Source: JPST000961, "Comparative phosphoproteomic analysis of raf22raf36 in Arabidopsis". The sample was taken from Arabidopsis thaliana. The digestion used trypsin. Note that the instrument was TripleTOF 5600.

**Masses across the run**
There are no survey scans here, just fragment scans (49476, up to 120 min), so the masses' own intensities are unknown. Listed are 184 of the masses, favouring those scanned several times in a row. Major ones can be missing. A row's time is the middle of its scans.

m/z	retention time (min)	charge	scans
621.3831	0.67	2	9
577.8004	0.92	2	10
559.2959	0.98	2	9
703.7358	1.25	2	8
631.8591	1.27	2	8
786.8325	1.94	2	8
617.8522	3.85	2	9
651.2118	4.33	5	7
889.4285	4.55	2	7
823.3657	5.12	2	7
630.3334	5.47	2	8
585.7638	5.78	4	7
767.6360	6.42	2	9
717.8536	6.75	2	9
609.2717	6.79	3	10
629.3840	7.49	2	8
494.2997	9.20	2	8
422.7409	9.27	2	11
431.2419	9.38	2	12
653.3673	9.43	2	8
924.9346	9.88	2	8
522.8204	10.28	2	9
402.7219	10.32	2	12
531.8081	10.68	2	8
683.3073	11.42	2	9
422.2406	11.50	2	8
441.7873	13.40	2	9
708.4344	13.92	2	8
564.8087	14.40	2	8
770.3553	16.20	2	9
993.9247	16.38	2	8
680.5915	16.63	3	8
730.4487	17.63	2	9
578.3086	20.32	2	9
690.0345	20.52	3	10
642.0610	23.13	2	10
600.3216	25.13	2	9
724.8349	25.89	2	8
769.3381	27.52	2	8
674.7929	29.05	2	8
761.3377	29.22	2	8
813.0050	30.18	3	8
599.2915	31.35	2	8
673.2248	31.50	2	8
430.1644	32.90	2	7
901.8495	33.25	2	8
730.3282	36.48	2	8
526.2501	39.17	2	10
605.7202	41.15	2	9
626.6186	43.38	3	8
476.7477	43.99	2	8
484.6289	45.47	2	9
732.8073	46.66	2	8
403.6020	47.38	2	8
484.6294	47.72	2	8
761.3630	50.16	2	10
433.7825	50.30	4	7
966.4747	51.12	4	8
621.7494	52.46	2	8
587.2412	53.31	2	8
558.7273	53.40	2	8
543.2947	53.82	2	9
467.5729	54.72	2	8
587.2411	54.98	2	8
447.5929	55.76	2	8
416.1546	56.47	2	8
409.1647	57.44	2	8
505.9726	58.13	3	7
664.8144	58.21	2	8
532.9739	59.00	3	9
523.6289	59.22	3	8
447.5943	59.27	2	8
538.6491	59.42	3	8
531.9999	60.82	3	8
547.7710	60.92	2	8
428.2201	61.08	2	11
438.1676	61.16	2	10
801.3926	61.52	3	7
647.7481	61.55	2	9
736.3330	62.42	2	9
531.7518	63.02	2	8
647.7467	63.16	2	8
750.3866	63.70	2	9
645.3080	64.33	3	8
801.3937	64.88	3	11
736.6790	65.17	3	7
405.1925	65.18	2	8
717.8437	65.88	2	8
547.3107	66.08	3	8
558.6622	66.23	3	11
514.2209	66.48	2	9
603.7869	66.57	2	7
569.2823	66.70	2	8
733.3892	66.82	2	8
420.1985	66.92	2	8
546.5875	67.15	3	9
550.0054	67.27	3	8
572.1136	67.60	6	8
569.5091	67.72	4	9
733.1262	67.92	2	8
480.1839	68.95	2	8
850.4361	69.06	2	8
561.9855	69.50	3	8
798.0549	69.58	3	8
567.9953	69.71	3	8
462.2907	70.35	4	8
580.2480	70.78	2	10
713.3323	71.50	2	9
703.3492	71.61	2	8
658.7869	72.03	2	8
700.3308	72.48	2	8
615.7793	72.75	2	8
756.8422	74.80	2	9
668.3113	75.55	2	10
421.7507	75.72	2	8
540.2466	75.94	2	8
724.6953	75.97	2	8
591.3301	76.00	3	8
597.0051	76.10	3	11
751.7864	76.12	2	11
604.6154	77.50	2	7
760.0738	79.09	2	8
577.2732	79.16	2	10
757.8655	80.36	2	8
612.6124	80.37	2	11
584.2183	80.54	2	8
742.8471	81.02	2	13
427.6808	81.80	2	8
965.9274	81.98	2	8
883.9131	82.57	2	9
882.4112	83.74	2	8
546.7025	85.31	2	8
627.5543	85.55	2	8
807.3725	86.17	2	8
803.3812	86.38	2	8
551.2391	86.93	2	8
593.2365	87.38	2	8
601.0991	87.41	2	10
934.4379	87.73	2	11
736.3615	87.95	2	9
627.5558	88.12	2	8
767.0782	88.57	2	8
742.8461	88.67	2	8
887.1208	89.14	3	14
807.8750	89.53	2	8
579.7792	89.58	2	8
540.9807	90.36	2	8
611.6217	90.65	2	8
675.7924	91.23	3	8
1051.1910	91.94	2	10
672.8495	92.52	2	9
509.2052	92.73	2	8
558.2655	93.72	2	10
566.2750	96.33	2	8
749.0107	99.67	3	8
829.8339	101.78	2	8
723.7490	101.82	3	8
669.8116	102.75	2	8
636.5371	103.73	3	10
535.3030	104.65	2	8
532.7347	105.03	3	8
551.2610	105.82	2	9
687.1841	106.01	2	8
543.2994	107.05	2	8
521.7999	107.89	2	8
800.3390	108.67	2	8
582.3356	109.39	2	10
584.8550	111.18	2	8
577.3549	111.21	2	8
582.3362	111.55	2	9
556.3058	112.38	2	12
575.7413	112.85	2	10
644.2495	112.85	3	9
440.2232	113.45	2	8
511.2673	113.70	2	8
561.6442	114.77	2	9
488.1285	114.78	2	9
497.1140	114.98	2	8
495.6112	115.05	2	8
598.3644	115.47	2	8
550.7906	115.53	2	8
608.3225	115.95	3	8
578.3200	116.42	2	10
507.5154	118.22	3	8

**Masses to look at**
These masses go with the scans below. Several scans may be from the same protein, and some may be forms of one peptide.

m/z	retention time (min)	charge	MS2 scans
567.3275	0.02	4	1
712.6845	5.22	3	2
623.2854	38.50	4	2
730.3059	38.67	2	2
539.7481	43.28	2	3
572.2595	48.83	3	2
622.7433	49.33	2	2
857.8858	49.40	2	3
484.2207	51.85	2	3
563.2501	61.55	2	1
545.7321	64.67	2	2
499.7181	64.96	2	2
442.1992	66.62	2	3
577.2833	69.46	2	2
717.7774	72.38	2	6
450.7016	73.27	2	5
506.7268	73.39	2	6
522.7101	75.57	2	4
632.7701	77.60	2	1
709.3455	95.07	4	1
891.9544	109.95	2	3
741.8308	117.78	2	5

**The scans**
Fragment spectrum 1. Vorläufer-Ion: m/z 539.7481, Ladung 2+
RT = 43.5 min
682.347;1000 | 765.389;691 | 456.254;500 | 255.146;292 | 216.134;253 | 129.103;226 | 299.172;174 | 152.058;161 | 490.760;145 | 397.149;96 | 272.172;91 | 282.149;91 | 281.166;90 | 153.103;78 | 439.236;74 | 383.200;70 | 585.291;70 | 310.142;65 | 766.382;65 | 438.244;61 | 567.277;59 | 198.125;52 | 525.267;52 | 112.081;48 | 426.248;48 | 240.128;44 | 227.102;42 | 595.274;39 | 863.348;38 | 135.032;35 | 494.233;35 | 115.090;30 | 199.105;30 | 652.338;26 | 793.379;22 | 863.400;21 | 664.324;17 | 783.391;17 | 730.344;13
Labelled peaks:
mz,ion
198.125,b2-H2O+
199.105,b2-NH3+
216.134,b2+
227.102,int(PE)
255.146,y2-NH3+
272.172,y2+
299.172,b3-H3PO4+
383.200,y7-H3PO4++
397.149,b3+
438.244,y4-H2O+
439.236,y4-NH3+
456.254,y4+
490.760,precursor-H3PO4++
525.267,b5-H3PO4+
585.291,y5+
682.347,y6+
765.389,y7-H3PO4+
Best candidate: SKT(ph)PEPSPR - almost certain, 99%
Protein: PEARLI 4 protein (pEARLI 4, Q39177)

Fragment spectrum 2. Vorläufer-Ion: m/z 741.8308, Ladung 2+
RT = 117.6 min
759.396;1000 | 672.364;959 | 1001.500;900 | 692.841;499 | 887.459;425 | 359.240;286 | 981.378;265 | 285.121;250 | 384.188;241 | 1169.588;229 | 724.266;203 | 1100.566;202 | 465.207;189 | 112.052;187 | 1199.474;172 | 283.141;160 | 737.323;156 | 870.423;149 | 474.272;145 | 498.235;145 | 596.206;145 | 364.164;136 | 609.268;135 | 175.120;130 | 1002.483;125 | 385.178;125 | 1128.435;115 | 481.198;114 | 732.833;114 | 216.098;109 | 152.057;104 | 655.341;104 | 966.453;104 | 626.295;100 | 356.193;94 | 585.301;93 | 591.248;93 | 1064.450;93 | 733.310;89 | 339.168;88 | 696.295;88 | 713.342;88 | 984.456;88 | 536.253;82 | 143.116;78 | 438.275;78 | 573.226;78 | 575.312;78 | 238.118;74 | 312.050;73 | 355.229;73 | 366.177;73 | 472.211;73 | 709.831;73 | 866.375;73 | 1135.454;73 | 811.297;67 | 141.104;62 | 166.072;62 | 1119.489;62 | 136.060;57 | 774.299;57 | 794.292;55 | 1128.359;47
Labelled peaks:
mz,ion
175.120,y1+
216.098,b2+
285.121,b3-H3PO4+
359.240,y3+
384.188,b4-H3PO4+
474.272,y4+
498.235,b5-H3PO4+
575.312,y5+
585.301,y11-H3PO4++
596.206,b5+
626.295,b6-H3PO4+
655.341,y6-NH3+
672.364,y6+
692.841,precursor-H3PO4++
724.266,b6+
732.833,precursor-H2O++
733.310,precursor-NH3++
759.396,y7+
811.297,b7+
870.423,y8-NH3+
887.459,y8+
1001.500,y9+
1100.566,y10+
1169.588,y11-H3PO4+
Best candidate: TNS(ph)VNQSPTDAIR - almost certain, 98%
Protein: Rab3 GTPase-activating protein catalytic subunit (MQJ2.13, Q8RWW8)
Looks chimeric with: GILAM(ox)DESNATC(cam)GK [z=2] - y3+ 364.164, y5+ 536.253, y7+ 737.323, y10+ 1128.435

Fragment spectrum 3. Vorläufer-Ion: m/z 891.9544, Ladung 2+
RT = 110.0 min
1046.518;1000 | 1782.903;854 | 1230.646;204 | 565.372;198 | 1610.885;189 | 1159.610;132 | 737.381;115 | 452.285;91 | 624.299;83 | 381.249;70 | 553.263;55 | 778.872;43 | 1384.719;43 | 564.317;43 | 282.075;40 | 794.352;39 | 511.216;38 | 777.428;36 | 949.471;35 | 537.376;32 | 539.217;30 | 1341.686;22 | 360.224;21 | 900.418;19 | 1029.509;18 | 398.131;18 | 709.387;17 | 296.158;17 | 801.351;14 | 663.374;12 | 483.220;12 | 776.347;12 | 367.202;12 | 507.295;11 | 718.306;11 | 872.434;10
Labelled peaks: none made
Best candidate: unknown

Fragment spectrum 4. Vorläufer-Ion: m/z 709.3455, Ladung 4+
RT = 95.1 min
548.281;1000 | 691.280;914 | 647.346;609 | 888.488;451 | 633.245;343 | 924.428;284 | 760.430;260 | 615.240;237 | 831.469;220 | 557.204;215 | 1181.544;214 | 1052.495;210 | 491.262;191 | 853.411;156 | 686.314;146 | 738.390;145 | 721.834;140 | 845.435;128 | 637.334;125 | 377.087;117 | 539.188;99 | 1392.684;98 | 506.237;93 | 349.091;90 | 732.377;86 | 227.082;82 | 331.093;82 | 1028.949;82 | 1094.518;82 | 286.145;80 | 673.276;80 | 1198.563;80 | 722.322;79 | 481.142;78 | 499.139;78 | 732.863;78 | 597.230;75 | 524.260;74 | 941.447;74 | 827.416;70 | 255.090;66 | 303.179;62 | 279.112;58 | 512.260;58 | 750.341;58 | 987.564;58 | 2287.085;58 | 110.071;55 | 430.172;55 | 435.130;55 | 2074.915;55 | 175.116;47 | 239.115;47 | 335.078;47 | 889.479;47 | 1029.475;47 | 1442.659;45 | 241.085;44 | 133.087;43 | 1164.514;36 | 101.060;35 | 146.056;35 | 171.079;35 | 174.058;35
Labelled peaks:
mz,ion
110.071,imm(H)
175.116,y1+
239.115,int(TH)
286.145,b3+
303.179,y2+
491.262,y4+
506.237,b5-H2O+
548.281,y5+
637.334,b6+
647.346,y6+
686.314,b12++
721.834,b13++
732.377,y16++
738.390,b7+
750.341,b14++
760.430,y7+
827.416,y17++
831.469,y8+
853.411,b8+
888.488,y9+
924.428,b9+
987.564,y10+
1028.949,b21-H2O++
1052.495,b10+
1094.518,b22++
1164.514,b11-NH3+
1181.544,b11+
1392.684,y15+
1442.659,b13+
2074.915,b21+
2287.085,b23+
Best candidate: DAVTHLTDAQEW(kyn)AGGGSM(ox)VGALVGSTQR - highly likely, 90%
Protein: Phosphoglycolate phosphatase 1B, chloroplastic (PGLP1B, P0DKC4) (or a close relative)

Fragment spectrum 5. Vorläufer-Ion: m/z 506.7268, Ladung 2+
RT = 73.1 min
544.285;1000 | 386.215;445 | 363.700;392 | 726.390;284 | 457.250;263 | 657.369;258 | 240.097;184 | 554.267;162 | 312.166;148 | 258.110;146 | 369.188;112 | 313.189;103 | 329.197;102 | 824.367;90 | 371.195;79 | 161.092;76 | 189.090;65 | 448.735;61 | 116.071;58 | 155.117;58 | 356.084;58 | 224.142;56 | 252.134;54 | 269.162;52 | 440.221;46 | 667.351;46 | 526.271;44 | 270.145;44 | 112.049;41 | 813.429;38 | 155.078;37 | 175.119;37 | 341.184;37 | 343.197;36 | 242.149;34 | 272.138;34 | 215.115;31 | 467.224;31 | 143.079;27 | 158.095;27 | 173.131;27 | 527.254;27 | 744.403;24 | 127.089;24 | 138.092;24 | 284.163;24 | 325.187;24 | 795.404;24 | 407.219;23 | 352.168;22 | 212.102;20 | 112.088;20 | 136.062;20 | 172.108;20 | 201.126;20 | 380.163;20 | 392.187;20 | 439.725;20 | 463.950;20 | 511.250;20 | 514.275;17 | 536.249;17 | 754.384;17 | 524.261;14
Labelled peaks:
mz,ion
112.088,imm(R-NH3)
158.095,y1-NH3+
161.092,a2+
175.119,y1+
189.090,b2+
212.102,int(GPG)
215.115,y2-NH3+
258.110,b3-H3PO4+
312.166,y3-NH3+
329.197,y3+
356.084,b3+
363.700,y8-H3PO4++
369.188,y4-NH3+
371.195,b4-H3PO4+
386.215,y4+
407.219,y9-H3PO4++
457.250,y5+
526.271,y6-H2O+
527.254,y6-NH3+
544.285,y6+
657.369,y7+
726.390,y8-H3PO4+
813.429,y9-H3PO4+
824.367,y8+
Best candidate: TSS(ph)ISAGPGR - almost certain, 99%
Protein: SH3 domain-containing protein (TASH3, F4IL68)

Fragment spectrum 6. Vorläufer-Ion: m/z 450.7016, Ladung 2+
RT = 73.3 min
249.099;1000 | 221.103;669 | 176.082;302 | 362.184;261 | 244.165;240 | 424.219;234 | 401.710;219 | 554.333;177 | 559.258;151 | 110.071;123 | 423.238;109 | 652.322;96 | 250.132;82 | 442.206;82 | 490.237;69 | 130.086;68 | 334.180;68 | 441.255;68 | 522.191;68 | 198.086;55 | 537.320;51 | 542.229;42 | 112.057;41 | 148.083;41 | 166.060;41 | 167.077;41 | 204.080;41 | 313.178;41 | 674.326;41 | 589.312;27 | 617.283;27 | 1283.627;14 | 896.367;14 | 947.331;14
Labelled peaks:
mz,ion
110.071,imm(H)
130.086,y1-NH3+
221.103,a2+
244.165,y2+
249.099,b2+
362.184,b3+
401.710,precursor-H3PO4++
490.237,b4+
522.191,y4-NH3+
554.333,y5-H3PO4+
559.258,b5-H3PO4+
Best candidate: (pyro)-QHLQS(ph)PK - almost certain, 98%
Protein: Uncharacterized protein T2E22.20 (T2E22.20, Q9C7A7)

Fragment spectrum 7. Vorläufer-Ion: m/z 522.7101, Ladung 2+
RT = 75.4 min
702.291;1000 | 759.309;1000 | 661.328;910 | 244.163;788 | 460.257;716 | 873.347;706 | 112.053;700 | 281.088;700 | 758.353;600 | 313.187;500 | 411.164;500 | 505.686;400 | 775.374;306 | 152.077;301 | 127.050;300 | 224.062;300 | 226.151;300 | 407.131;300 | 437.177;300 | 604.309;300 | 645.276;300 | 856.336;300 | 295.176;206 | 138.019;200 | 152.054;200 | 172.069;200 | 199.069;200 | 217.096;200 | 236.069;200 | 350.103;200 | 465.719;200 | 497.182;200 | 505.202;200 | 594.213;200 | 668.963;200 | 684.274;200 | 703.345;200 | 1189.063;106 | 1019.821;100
Labelled peaks:
mz,ion
172.069,b2+
244.163,y2+
313.187,y3-H3PO4+
411.164,y3+
437.177,y8++
460.257,y4-H3PO4+
604.309,y6-H3PO4+
645.276,y5+
661.328,y7-H3PO4+
684.274,y6-H2O+
702.291,y6+
759.309,y7+
775.374,y8-H3PO4+
856.336,y8-NH3+
873.347,y8+
Best candidate: GNNGGSFS(ph)PK - almost certain, 99%
Protein: Zinc finger CCCH domain-containing protein 67 (At5g63260, Q5RJC5)

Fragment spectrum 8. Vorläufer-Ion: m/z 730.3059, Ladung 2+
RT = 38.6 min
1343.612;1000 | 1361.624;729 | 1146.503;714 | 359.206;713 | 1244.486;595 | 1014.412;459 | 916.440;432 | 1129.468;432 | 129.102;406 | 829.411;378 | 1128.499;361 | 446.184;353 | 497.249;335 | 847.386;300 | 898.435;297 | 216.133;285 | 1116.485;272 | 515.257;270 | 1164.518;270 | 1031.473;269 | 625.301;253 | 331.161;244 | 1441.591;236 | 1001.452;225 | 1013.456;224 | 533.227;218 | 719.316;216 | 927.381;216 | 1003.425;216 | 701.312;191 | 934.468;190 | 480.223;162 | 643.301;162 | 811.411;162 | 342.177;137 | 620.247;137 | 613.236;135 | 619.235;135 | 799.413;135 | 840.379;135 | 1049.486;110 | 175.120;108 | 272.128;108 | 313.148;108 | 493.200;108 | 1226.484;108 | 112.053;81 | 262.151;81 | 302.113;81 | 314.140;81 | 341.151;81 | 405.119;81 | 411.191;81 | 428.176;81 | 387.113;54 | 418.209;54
Labelled peaks:
mz,ion
175.120,y1+
216.133,b2+
262.151,y2+
302.113,b6-NH3++
313.148,b3-H2O+
314.140,b3-NH3+
331.161,b3+
342.177,y3-NH3+
359.206,y3+
428.176,b4-H2O+
446.184,b4+
515.257,y5-H3PO4+
533.227,b5+
613.236,y5+
620.247,b6+
701.312,b7-H2O+
719.316,b7+
829.411,y8-H3PO4+
847.386,b8+
916.440,y9-H3PO4+
927.381,y8+
1003.425,b10-H3PO4+
1014.412,y9+
1031.473,y10-H3PO4+
1129.468,y10+
1146.503,y11-H3PO4+
1226.484,y11-H2O+
1244.486,y11+
Best candidate: SKDDSSVQSS(ph)PSR - more likely than not, 80% / SKDDSSVQS(ph)SPSR - less likely, 15%
The site of the modification is ambiguous.
Protein: Protein CHUP1, chloroplastic (CHUP1, Q9LI74)

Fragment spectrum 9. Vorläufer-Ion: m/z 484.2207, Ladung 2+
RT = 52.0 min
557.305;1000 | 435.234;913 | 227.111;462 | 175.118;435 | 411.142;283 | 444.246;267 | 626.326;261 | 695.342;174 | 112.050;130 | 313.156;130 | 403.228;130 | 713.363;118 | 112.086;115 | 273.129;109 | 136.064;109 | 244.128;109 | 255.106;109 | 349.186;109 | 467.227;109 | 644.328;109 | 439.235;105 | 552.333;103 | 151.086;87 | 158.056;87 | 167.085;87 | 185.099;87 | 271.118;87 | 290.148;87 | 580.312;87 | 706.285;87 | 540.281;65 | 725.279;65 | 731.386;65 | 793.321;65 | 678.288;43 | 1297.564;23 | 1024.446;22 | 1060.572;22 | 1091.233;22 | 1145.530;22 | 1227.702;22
Labelled peaks:
mz,ion
112.086,imm(R-NH3)
175.118,y1+
227.111,b2-NH3+
290.148,y2+
313.156,b3-H3PO4+
403.228,y3+
411.142,b3+
435.234,precursor-H3PO4++
467.227,b5-H3PO4+
540.281,y5-NH3+
557.305,y5+
580.312,b6-H3PO4+
626.326,y6-H3PO4+
678.288,b6+
695.342,b7-H3PO4+
706.285,y6-H2O+
793.321,b7+
Best candidate: SRS(ph)PGIDR - almost certain, 99%
Protein: Proline-rich spliceosome-associated (PSP) family protein / zinc knuckle (CCHC-type) family protein (MBB18.15, Q93YW4)

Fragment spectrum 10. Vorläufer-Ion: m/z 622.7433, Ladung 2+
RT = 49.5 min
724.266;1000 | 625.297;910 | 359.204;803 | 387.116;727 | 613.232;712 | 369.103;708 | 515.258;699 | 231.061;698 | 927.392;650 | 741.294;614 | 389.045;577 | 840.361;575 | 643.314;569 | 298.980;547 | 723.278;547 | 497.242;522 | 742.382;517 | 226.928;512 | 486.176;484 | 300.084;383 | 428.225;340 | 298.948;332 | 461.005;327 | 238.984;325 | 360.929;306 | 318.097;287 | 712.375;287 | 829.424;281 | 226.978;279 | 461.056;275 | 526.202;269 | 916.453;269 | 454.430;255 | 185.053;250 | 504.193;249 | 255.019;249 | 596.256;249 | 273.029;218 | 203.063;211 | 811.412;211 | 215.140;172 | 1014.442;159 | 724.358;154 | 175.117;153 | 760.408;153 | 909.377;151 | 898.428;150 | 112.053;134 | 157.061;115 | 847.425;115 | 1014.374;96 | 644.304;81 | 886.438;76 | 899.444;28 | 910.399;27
Labelled peaks:
mz,ion
175.117,y1+
203.063,a2+
231.061,b2+
300.084,b3-H2O+
318.097,b3+
359.204,y3+
387.116,b4-H2O+
428.225,y4-H3PO4+
504.193,b5+
515.258,y5-H3PO4+
526.202,y4+
613.232,y5+
643.314,y6-H3PO4+
723.278,y6-H2O+
724.266,y6-NH3+
741.294,y6+
742.382,y7-H3PO4+
829.424,y8-H3PO4+
840.361,y7+
909.377,y8-H2O+
916.453,y9-H3PO4+
927.392,y8+
Best candidate: DDSSVQSS(ph)PSR - highly likely, 95%
Protein: Protein CHUP1, chloroplastic (CHUP1, Q9LI74)

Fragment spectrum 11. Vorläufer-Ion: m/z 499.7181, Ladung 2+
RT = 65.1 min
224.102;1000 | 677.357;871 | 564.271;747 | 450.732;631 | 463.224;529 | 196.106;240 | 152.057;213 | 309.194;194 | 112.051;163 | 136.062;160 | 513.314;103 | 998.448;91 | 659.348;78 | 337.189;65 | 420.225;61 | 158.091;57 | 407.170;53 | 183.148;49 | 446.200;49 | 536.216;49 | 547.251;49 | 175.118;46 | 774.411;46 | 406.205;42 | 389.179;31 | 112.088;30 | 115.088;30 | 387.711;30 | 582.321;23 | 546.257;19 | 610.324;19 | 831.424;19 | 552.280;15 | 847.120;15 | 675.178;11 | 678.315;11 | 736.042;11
Labelled peaks:
mz,ion
112.088,imm(R-NH3)
158.091,y1-NH3+
175.118,y1+
224.102,b3-H3PO4+
337.189,b4-H3PO4+
387.711,y8++
389.179,y4-NH3+
406.205,y4+
446.200,y5-NH3+
450.732,precursor-H3PO4++
463.224,y5+
536.216,b5+
546.257,y6-H2O+
547.251,y6-NH3+
552.280,b7-H3PO4+
564.271,y6+
659.348,y7-H2O+
677.357,y7+
774.411,y8+
831.424,y9+
Best candidate: S(ph)GPITGGSSR - almost certain, 99%
Protein: a variant or close relative of Uncharacterized membrane protein At1g16860 (At1g16860, Q9FZ45)

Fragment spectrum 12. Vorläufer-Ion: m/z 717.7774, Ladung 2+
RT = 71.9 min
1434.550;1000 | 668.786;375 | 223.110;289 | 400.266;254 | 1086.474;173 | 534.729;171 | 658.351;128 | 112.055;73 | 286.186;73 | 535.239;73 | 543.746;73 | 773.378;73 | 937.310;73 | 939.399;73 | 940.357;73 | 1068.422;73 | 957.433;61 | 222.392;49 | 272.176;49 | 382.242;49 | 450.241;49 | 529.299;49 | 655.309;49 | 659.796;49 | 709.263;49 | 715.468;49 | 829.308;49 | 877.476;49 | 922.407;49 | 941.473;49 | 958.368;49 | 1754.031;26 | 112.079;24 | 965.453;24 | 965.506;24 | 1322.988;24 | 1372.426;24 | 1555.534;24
Labelled peaks:
mz,ion
223.110,a2+
286.186,y2-NH3+
400.266,y3+
529.299,y4+
543.746,y9-H3PO4++
658.351,y5+
668.786,precursor-H3PO4++
709.263,precursor-NH3++
773.378,y6+
937.310,b8-H3PO4+
957.433,y8-H3PO4+
1086.474,y9-H3PO4+
1434.550,precursor+
Best candidate: SYES(ph)DDEEPRK - highly likely, 95%
Protein: SH3 domain-containing protein (TASH3, F4IL68)

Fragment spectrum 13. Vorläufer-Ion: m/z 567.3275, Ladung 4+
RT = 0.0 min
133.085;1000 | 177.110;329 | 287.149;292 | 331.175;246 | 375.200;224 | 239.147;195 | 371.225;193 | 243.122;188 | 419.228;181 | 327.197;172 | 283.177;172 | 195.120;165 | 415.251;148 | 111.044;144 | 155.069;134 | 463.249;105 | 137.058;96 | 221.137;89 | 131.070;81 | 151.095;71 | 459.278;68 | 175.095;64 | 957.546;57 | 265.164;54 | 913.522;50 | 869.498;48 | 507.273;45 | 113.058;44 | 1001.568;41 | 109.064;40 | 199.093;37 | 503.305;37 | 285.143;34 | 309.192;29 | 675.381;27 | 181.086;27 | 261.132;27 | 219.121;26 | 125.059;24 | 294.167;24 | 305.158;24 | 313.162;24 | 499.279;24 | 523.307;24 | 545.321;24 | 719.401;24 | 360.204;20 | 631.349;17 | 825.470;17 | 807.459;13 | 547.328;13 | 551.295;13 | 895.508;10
Labelled peaks:
mz,ion
265.164,b5-H2O++
371.225,b7++
547.328,b5+
957.546,y19++
Best candidate: VPRPPPPPVRPASPVYAAGRGK - less likely, 35%
Protein: hypothetical protein (AT9943_LOCUS22002, A0A7G2FM45), if the peptide is right

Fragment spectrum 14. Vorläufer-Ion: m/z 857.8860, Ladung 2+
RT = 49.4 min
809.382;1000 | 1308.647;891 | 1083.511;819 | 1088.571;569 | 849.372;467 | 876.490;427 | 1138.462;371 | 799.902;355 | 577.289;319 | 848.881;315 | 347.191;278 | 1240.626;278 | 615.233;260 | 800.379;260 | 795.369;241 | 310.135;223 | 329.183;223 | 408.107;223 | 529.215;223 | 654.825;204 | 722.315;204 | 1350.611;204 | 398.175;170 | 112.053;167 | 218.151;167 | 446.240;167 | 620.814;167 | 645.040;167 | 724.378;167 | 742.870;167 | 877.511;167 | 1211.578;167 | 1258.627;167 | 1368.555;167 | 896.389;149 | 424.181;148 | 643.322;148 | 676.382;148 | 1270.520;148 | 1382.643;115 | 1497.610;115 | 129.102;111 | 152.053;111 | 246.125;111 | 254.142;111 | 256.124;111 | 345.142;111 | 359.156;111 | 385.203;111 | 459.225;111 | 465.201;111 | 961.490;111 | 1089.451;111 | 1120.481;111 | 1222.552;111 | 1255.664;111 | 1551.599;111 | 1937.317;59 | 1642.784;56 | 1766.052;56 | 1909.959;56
Labelled peaks:
mz,ion
129.102,y1-H2O+
218.151,y2+
329.183,y3-H2O+
347.191,y3+
359.156,b3+
459.225,int(VMVE)
529.215,b5-H3PO4+
676.382,y6+
742.870,y13++
800.379,y14++
848.881,precursor-H2O++
849.372,precursor-NH3++
876.490,y8+
1088.571,y10+
1138.462,b10+
1258.627,y12-H3PO4+
1368.555,b12+
1497.610,b13+
1551.599,b14-NH3+
Best candidate: DDKTS(ph)PDSIVMVEAK - about even, 60% / DDKT(ph)SPDSIVMVEAK - about even, 40%
The site of the modification is ambiguous.
Protein: Similarity to heat shock protein (Q9FND5)

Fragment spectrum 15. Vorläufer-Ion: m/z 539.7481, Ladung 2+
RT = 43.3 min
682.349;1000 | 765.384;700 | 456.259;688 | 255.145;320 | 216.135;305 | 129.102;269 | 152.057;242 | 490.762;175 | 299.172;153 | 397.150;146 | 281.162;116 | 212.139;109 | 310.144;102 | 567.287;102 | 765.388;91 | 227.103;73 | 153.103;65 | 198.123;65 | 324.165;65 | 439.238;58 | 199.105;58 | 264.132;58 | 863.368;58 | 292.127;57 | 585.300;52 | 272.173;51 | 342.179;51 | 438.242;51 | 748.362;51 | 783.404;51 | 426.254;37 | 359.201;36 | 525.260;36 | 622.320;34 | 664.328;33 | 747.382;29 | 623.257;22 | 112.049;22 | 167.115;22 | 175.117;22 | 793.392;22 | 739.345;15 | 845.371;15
The same precursor as scan 1 and at about the same time. The peaks in common include scan 1's b2+, b3+, y2+, y4+, y5+ and y6+.
Labelled peaks:
mz,ion
175.117,y1+
198.123,b2-H2O+
199.105,b2-NH3+
216.135,b2+
227.103,int(PE)
255.145,y2-NH3+
272.173,y2+
299.172,b3-H3PO4+
342.179,y3-NH3+
359.201,y3+
397.150,b3+
438.242,y4-H2O+
439.238,y4-NH3+
456.259,y4+
490.762,precursor-H3PO4++
525.260,b5-H3PO4+
567.287,y5-H2O+
585.300,y5+
622.320,b6-H3PO4+
682.349,y6+
765.388,y7-H3PO4+
845.371,y7-H2O+
863.368,y7+
Best candidate: SKT(ph)PEPSPR - almost certain, 98%
Protein: PEARLI 4 protein (pEARLI 4, Q39177)

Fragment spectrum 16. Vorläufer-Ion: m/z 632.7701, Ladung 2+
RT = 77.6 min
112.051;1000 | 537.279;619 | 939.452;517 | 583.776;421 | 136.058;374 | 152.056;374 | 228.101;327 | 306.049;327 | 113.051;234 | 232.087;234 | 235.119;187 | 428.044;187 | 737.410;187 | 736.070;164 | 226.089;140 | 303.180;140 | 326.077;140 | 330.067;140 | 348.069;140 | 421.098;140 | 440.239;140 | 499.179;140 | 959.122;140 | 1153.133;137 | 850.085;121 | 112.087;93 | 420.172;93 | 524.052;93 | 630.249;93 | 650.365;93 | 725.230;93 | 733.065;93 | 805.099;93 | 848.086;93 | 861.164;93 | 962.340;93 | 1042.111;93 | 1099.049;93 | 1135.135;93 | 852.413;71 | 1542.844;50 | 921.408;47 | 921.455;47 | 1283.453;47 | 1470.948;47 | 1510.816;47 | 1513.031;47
Labelled peaks:
mz,ion
112.087,imm(R-NH3)
228.101,b3-H3PO4+
303.180,y2+
326.077,b3+
440.239,y3+
537.279,y4+
583.776,precursor-H3PO4++
650.365,y5+
737.410,y6+
921.455,y8-H2O+
939.452,y8+
Best candidate: S(ph)SASDSLPHQR - about even, 45% / SS(ph)ASDSLPHQR - less likely, 35% / SSAS(ph)DSLPHQR - less likely, 20%
The site of the modification is ambiguous.
Protein: Protein TONNEAU 1b (TON1B, Q9FQ24)

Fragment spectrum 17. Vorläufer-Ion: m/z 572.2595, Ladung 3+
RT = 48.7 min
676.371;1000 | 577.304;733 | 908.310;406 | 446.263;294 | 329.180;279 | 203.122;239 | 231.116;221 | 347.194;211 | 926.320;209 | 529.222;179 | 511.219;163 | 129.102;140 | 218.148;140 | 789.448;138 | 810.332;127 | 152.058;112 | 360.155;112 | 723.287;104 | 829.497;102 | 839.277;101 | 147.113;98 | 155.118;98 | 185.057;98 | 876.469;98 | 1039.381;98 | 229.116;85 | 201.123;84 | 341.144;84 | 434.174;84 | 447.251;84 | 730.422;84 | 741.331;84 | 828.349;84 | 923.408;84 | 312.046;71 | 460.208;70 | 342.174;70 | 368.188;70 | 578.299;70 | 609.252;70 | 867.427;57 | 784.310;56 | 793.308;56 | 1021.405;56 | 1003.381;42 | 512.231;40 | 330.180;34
Labelled peaks:
mz,ion
129.102,y1-H2O+
147.113,y1+
201.123,y2-NH3+
203.122,int(VM-CO)
218.148,y2+
229.116,int(VE)
231.116,int(VM)
329.180,y3-H2O+
330.180,y6-NH3++
341.144,b3-H2O+
347.194,y3+
446.263,y4+
460.208,b4+
529.222,b5-H3PO4+
577.304,y5+
676.371,y6+
789.448,y7+
828.349,b8-H3PO4+
839.277,b7+
876.469,y8+
908.310,b8-H2O+
926.320,b8+
1021.405,b9-H2O+
1039.381,b9+
Best candidate: DDKTS(ph)PDSIVMVEAK - highly likely, 95%
Protein: Similarity to heat shock protein (Q9FND5)

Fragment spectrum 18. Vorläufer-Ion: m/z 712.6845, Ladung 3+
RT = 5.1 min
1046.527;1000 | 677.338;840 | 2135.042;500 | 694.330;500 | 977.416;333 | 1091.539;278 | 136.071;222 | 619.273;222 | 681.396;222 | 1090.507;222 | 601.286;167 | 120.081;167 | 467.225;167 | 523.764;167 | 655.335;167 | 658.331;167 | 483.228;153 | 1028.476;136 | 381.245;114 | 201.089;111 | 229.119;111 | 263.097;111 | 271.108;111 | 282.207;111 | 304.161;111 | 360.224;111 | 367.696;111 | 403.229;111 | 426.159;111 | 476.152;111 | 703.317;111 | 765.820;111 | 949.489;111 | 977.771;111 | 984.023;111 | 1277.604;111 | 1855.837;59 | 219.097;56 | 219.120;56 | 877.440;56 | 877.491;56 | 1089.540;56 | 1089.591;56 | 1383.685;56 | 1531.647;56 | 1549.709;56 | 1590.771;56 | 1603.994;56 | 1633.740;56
Labelled peaks: none made
Best candidate: no confident match

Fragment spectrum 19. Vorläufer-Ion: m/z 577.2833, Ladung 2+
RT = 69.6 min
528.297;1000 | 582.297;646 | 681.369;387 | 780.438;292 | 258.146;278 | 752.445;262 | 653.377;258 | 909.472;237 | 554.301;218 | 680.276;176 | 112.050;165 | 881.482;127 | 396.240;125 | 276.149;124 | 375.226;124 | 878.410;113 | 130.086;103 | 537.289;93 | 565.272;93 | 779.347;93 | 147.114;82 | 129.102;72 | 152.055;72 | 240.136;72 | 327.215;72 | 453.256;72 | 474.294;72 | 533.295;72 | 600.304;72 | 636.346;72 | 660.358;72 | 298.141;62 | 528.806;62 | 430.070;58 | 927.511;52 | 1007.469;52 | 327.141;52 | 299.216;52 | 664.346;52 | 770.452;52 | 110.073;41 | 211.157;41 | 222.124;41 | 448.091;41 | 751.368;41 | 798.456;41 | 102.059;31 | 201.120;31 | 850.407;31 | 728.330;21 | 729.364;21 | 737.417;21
Labelled peaks:
mz,ion
129.102,y1-H2O+
130.086,y1-NH3+
147.114,y1+
258.146,y2-H2O+
299.216,a3+
327.215,b3+
375.226,y3+
396.240,b4-H3PO4+
453.256,b5-H3PO4+
474.294,y4+
528.297,precursor-H3PO4++
582.297,b6-H3PO4+
660.358,y6+
680.276,b6+
681.369,b7-H3PO4+
779.347,b7+
780.438,b8-H3PO4+
878.410,b8+
1007.469,b9+
Best candidate: RVAS(ph)GEVVEK - almost certain, 99%
Protein: ABSCISIC ACID-INSENSITIVE 5-like protein 2 (DPBF3, Q9LES3)

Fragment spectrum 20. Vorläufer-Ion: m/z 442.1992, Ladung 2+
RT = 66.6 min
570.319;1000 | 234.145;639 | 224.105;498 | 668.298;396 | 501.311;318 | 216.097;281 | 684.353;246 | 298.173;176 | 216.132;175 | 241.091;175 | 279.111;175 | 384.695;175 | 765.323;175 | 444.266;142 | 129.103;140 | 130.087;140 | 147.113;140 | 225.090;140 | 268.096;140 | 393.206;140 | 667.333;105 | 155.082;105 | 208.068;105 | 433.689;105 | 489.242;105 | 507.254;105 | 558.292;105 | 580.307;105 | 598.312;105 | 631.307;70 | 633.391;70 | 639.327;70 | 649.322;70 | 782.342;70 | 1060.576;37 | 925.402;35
Labelled peaks:
mz,ion
129.103,y1-H2O+
130.087,y1-NH3+
147.113,y1+
155.082,int(GP)
216.097,b2+
216.132,y2-H2O+
234.145,y2+
298.173,int(PLS)
393.206,precursor-H3PO4++
433.689,precursor-NH3++
501.311,y5+
570.319,y6-H3PO4+
668.298,y6+
765.323,y7-NH3+
782.342,y7+
Best candidate: TNS(ph)GPLSK - almost certain, 98%
Protein: Uncharacterized membrane protein At1g16860 (At1g16860, Q9FZ45)

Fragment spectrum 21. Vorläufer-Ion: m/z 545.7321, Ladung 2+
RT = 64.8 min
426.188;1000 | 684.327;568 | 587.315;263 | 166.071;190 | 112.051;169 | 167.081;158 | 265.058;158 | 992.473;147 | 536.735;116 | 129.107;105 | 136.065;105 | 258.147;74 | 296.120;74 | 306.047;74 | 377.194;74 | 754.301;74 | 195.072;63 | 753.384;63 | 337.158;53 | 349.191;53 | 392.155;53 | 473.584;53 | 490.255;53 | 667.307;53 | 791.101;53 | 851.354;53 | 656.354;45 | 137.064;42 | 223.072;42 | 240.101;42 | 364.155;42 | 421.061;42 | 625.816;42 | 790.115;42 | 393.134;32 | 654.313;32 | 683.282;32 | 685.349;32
Labelled peaks:
mz,ion
223.072,b2-NH3+
240.101,b2+
258.147,y2-NH3+
265.058,int(PS(ph))
377.194,y7-H3PO4++
426.188,y7++
490.255,y4+
536.735,precursor-H2O++
587.315,y5+
753.384,y7-H3PO4+
754.301,y6+
851.354,y7+
Best candidate: (pyro)-QQPS(ph)PTNQK - almost certain, 99%
Protein: Eukaryotic translation initiation factor 4B3 (EIF4B3, Q9SZP8)

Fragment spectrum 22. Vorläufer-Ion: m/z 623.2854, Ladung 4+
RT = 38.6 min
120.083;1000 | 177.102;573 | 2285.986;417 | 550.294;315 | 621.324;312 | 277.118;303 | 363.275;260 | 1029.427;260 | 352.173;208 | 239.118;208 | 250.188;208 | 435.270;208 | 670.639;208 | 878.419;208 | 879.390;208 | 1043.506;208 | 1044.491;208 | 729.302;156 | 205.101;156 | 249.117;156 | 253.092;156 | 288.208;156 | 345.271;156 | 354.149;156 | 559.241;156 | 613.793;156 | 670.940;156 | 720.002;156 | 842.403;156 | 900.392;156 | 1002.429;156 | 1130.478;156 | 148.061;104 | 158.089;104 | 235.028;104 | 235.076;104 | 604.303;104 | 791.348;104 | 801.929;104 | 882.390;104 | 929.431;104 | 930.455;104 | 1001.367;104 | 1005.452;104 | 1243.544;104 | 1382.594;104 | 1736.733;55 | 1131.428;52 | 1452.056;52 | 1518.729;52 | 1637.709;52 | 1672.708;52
Labelled peaks:
mz,ion
120.083,imm(F)
177.102,a2+
205.101,b2+
253.092,int(HD)
277.118,int(FE)
288.208,y2+
435.270,y3+
550.294,y4+
604.303,y5-NH3+
621.324,y5+
670.639,y15+++
1005.452,y15++
1029.427,y6+
1130.478,y7+
1243.544,y8+
1672.708,y12+
2285.986,y17+
Best candidate: GFFEVTHDISNLTC(gsh)ADFLR - highly likely, 90%
Protein: Catalase-3 (CAT3, Q42547) (or a close relative)

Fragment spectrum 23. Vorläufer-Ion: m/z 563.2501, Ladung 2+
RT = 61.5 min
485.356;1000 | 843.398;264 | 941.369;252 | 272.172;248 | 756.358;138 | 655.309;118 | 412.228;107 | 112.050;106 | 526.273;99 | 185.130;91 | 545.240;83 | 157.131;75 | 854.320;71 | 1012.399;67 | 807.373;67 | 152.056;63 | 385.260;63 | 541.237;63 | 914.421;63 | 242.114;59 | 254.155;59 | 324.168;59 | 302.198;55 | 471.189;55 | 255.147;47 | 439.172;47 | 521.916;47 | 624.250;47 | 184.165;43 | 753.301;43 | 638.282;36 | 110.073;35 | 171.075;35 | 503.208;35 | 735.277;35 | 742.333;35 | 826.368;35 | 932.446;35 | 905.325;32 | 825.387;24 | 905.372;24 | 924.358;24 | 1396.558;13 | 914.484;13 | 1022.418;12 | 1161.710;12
Labelled peaks:
mz,ion
157.131,a2+
185.130,b2+
255.147,y2-NH3+
272.172,y2+
412.228,y4-H3PO4+
439.172,y3+
471.189,y8++
526.273,y5-H3PO4+
624.250,y5+
655.309,y6-H3PO4+
735.277,y6-H2O+
753.301,y6+
756.358,b8-H3PO4+
843.398,y8-H3PO4+
854.320,b8+
914.421,y9-H3PO4+
924.358,y8-NH3+
941.369,y8+
1012.399,y9+
Best candidate: LASTENAS(ph)PR - almost certain, 99%
Protein: Protein MKS1 (MKS1, Q8LGD5)

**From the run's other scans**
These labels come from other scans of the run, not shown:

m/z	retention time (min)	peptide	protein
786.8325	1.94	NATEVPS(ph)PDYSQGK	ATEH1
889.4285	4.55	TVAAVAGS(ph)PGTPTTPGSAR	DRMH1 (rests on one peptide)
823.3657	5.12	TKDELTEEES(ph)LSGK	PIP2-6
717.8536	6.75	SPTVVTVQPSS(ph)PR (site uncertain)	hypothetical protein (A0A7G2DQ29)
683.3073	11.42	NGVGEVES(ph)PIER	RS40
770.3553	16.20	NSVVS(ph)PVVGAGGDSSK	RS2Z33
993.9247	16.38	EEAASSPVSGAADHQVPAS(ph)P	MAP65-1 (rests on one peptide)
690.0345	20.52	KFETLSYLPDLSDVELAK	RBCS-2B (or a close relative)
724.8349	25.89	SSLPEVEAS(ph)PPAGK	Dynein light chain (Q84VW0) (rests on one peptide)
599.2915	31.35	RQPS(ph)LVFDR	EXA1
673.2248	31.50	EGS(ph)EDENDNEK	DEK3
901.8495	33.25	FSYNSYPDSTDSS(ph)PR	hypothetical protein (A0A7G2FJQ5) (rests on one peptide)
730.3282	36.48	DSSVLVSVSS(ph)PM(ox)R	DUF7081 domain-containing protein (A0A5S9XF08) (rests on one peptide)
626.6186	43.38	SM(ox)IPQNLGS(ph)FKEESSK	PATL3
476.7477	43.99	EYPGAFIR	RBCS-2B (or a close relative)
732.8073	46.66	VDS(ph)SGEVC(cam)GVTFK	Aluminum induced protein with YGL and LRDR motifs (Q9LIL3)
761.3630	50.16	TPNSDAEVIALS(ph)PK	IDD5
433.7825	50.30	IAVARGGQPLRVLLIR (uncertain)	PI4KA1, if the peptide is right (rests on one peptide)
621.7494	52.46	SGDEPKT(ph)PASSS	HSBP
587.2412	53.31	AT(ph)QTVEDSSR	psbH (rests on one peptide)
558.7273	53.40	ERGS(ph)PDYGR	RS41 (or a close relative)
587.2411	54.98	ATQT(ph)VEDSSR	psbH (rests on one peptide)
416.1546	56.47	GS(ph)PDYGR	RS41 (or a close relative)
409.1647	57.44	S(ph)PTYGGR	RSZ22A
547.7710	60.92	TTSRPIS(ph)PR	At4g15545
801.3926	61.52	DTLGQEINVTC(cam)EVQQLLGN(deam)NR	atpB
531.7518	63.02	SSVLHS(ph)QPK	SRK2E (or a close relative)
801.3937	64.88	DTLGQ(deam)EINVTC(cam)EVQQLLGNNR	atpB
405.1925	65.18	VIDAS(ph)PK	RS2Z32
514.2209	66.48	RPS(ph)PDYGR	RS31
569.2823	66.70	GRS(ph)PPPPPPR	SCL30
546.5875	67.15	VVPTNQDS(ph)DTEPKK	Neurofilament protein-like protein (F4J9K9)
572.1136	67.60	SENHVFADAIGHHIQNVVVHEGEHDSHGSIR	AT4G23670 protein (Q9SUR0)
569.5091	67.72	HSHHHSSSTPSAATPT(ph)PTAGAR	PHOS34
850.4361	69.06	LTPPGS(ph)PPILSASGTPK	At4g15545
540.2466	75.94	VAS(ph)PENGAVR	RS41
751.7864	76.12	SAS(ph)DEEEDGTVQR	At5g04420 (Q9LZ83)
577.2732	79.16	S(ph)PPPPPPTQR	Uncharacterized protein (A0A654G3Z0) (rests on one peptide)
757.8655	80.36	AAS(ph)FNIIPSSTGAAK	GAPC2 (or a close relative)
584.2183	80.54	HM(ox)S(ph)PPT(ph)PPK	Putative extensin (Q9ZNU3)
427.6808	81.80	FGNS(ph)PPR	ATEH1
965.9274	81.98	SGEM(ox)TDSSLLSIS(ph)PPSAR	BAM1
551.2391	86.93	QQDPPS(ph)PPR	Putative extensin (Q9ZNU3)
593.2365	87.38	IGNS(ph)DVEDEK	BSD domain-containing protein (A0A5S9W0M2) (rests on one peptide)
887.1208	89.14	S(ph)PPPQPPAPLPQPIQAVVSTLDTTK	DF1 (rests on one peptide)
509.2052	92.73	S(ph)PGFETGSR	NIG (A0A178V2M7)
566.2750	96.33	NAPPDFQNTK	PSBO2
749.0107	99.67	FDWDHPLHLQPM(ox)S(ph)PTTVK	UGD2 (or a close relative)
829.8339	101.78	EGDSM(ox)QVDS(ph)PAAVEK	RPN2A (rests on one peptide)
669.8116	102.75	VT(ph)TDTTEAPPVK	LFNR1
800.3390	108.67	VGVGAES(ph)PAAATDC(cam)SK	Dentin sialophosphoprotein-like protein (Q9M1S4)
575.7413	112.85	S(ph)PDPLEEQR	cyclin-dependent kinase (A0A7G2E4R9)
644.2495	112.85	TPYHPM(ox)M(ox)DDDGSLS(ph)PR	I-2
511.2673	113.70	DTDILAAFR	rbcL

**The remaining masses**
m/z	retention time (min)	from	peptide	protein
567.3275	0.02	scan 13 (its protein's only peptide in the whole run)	VPRPPPPPVRPASPVYAAGRGK (only a guess)	hypothetical protein (A0A7G2FM45), if the peptide is right (rests on one peptide)
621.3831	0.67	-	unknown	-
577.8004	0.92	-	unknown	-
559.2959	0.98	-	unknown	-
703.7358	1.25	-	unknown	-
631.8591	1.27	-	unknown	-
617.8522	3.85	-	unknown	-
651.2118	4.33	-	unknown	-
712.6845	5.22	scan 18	unknown	-
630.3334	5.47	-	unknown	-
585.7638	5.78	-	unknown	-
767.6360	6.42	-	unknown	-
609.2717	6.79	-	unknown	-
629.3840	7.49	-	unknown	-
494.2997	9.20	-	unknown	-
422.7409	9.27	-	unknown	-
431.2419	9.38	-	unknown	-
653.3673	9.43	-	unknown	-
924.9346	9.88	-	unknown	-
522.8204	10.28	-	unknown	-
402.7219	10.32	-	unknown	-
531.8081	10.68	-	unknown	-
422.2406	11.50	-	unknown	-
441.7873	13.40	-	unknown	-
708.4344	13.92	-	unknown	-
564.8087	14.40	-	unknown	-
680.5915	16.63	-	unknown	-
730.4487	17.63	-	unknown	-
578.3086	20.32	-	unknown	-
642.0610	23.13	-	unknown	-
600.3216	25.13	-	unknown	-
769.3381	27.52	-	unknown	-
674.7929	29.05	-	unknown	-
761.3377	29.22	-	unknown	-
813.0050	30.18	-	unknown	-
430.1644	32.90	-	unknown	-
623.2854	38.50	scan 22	GFFEVTHDISNLTC(gsh)ADFLR	CAT3 (or a close relative)
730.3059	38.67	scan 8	SKDDSSVQSS(ph)PSR (site uncertain)	CHUP1
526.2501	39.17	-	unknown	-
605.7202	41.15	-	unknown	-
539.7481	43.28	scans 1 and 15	SKT(ph)PEPSPR	pEARLI 4
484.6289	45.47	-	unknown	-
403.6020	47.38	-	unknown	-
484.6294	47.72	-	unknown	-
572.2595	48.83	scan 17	DDKTS(ph)PDSIVMVEAK	Similarity to heat shock protein (Q9FND5)
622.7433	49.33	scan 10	DDSSVQSS(ph)PSR	CHUP1
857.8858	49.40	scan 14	DDKTS(ph)PDSIVMVEAK (site uncertain)	Similarity to heat shock protein (Q9FND5)
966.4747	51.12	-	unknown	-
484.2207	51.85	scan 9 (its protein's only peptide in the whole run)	SRS(ph)PGIDR	MBB18.15 (rests on one peptide)
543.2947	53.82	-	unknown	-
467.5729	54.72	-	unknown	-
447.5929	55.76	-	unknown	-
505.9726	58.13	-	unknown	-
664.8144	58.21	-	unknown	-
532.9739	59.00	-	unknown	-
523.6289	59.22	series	likely an ethoxylated polymer, one of a series with steps of C2H4O	-
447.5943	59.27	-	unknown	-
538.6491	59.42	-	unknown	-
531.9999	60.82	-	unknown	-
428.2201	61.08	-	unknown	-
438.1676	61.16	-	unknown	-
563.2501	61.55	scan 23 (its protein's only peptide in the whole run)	LASTENAS(ph)PR	MKS1 (rests on one peptide)
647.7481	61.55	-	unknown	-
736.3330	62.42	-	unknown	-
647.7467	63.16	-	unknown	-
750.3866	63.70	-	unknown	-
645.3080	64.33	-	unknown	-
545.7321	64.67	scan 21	(pyro)-QQPS(ph)PTNQK	EIF4B3
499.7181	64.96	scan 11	S(ph)GPITGGSSR	a variant or close relative of At1g16860
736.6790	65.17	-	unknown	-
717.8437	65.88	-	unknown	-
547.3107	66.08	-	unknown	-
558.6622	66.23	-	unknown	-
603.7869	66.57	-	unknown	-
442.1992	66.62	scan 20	TNS(ph)GPLSK	At1g16860
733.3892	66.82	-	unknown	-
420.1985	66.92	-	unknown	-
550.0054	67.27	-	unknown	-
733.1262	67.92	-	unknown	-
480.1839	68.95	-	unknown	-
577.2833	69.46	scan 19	RVAS(ph)GEVVEK	DPBF3
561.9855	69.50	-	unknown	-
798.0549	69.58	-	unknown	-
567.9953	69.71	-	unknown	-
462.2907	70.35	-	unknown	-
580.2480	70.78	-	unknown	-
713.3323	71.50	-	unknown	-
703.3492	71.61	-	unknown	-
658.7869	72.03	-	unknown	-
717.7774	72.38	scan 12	SYES(ph)DDEEPRK	TASH3
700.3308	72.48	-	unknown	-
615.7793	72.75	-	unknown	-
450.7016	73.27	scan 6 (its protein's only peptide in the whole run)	(pyro)-QHLQS(ph)PK	T2E22.20 (rests on one peptide)
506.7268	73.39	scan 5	TSS(ph)ISAGPGR	TASH3
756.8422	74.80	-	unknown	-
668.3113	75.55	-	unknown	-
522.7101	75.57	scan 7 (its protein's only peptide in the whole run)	GNNGGSFS(ph)PK	At5g63260 (rests on one peptide)
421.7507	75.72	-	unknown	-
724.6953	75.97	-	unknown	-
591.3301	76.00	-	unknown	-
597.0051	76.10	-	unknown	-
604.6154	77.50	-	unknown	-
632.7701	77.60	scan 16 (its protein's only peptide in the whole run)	S(ph)SASDSLPHQR (site uncertain)	TON1B (rests on one peptide)
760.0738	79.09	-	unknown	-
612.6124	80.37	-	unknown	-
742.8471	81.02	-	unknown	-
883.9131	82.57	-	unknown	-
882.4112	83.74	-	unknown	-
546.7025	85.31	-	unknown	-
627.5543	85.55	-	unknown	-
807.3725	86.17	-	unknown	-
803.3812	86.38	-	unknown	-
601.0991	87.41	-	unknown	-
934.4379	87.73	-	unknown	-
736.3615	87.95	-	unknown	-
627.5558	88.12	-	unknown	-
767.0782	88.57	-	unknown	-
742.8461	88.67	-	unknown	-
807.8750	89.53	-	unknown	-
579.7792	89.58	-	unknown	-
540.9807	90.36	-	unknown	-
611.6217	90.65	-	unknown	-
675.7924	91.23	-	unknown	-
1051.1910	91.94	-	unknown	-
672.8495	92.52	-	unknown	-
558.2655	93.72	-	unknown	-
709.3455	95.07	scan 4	DAVTHLTDAQEW(kyn)AGGGSM(ox)VGALVGSTQR	PGLP1B (or a close relative)
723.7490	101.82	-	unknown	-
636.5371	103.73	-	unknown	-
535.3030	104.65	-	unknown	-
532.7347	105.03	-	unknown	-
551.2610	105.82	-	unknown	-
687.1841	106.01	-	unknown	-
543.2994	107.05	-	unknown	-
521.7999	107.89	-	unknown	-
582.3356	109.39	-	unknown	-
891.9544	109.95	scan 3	unknown	-
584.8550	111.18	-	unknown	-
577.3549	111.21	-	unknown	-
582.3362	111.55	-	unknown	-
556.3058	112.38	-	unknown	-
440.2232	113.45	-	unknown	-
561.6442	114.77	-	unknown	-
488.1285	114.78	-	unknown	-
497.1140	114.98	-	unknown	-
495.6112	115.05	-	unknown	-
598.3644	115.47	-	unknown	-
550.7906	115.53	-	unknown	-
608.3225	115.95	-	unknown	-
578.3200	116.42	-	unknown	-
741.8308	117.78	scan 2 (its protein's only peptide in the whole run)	TNS(ph)VNQSPTDAIR	MQJ2.13 (rests on one peptide)
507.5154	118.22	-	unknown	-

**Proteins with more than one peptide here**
- Scans 5 and 12: 2 peptides of SH3 domain-containing protein (TASH3, F4IL68). These scans cover residues 541-550 and 1124-1134 of its 1198 residues.
- Scans 8 and 10: 2 peptides of Protein CHUP1, chloroplastic (CHUP1, Q9LI74). These scans cover residues 454-466 of its 1004 residues.
- Scans 11 and 20: 2 peptides of Uncharacterized membrane protein At1g16860 (At1g16860, Q9FZ45) or of its close relatives.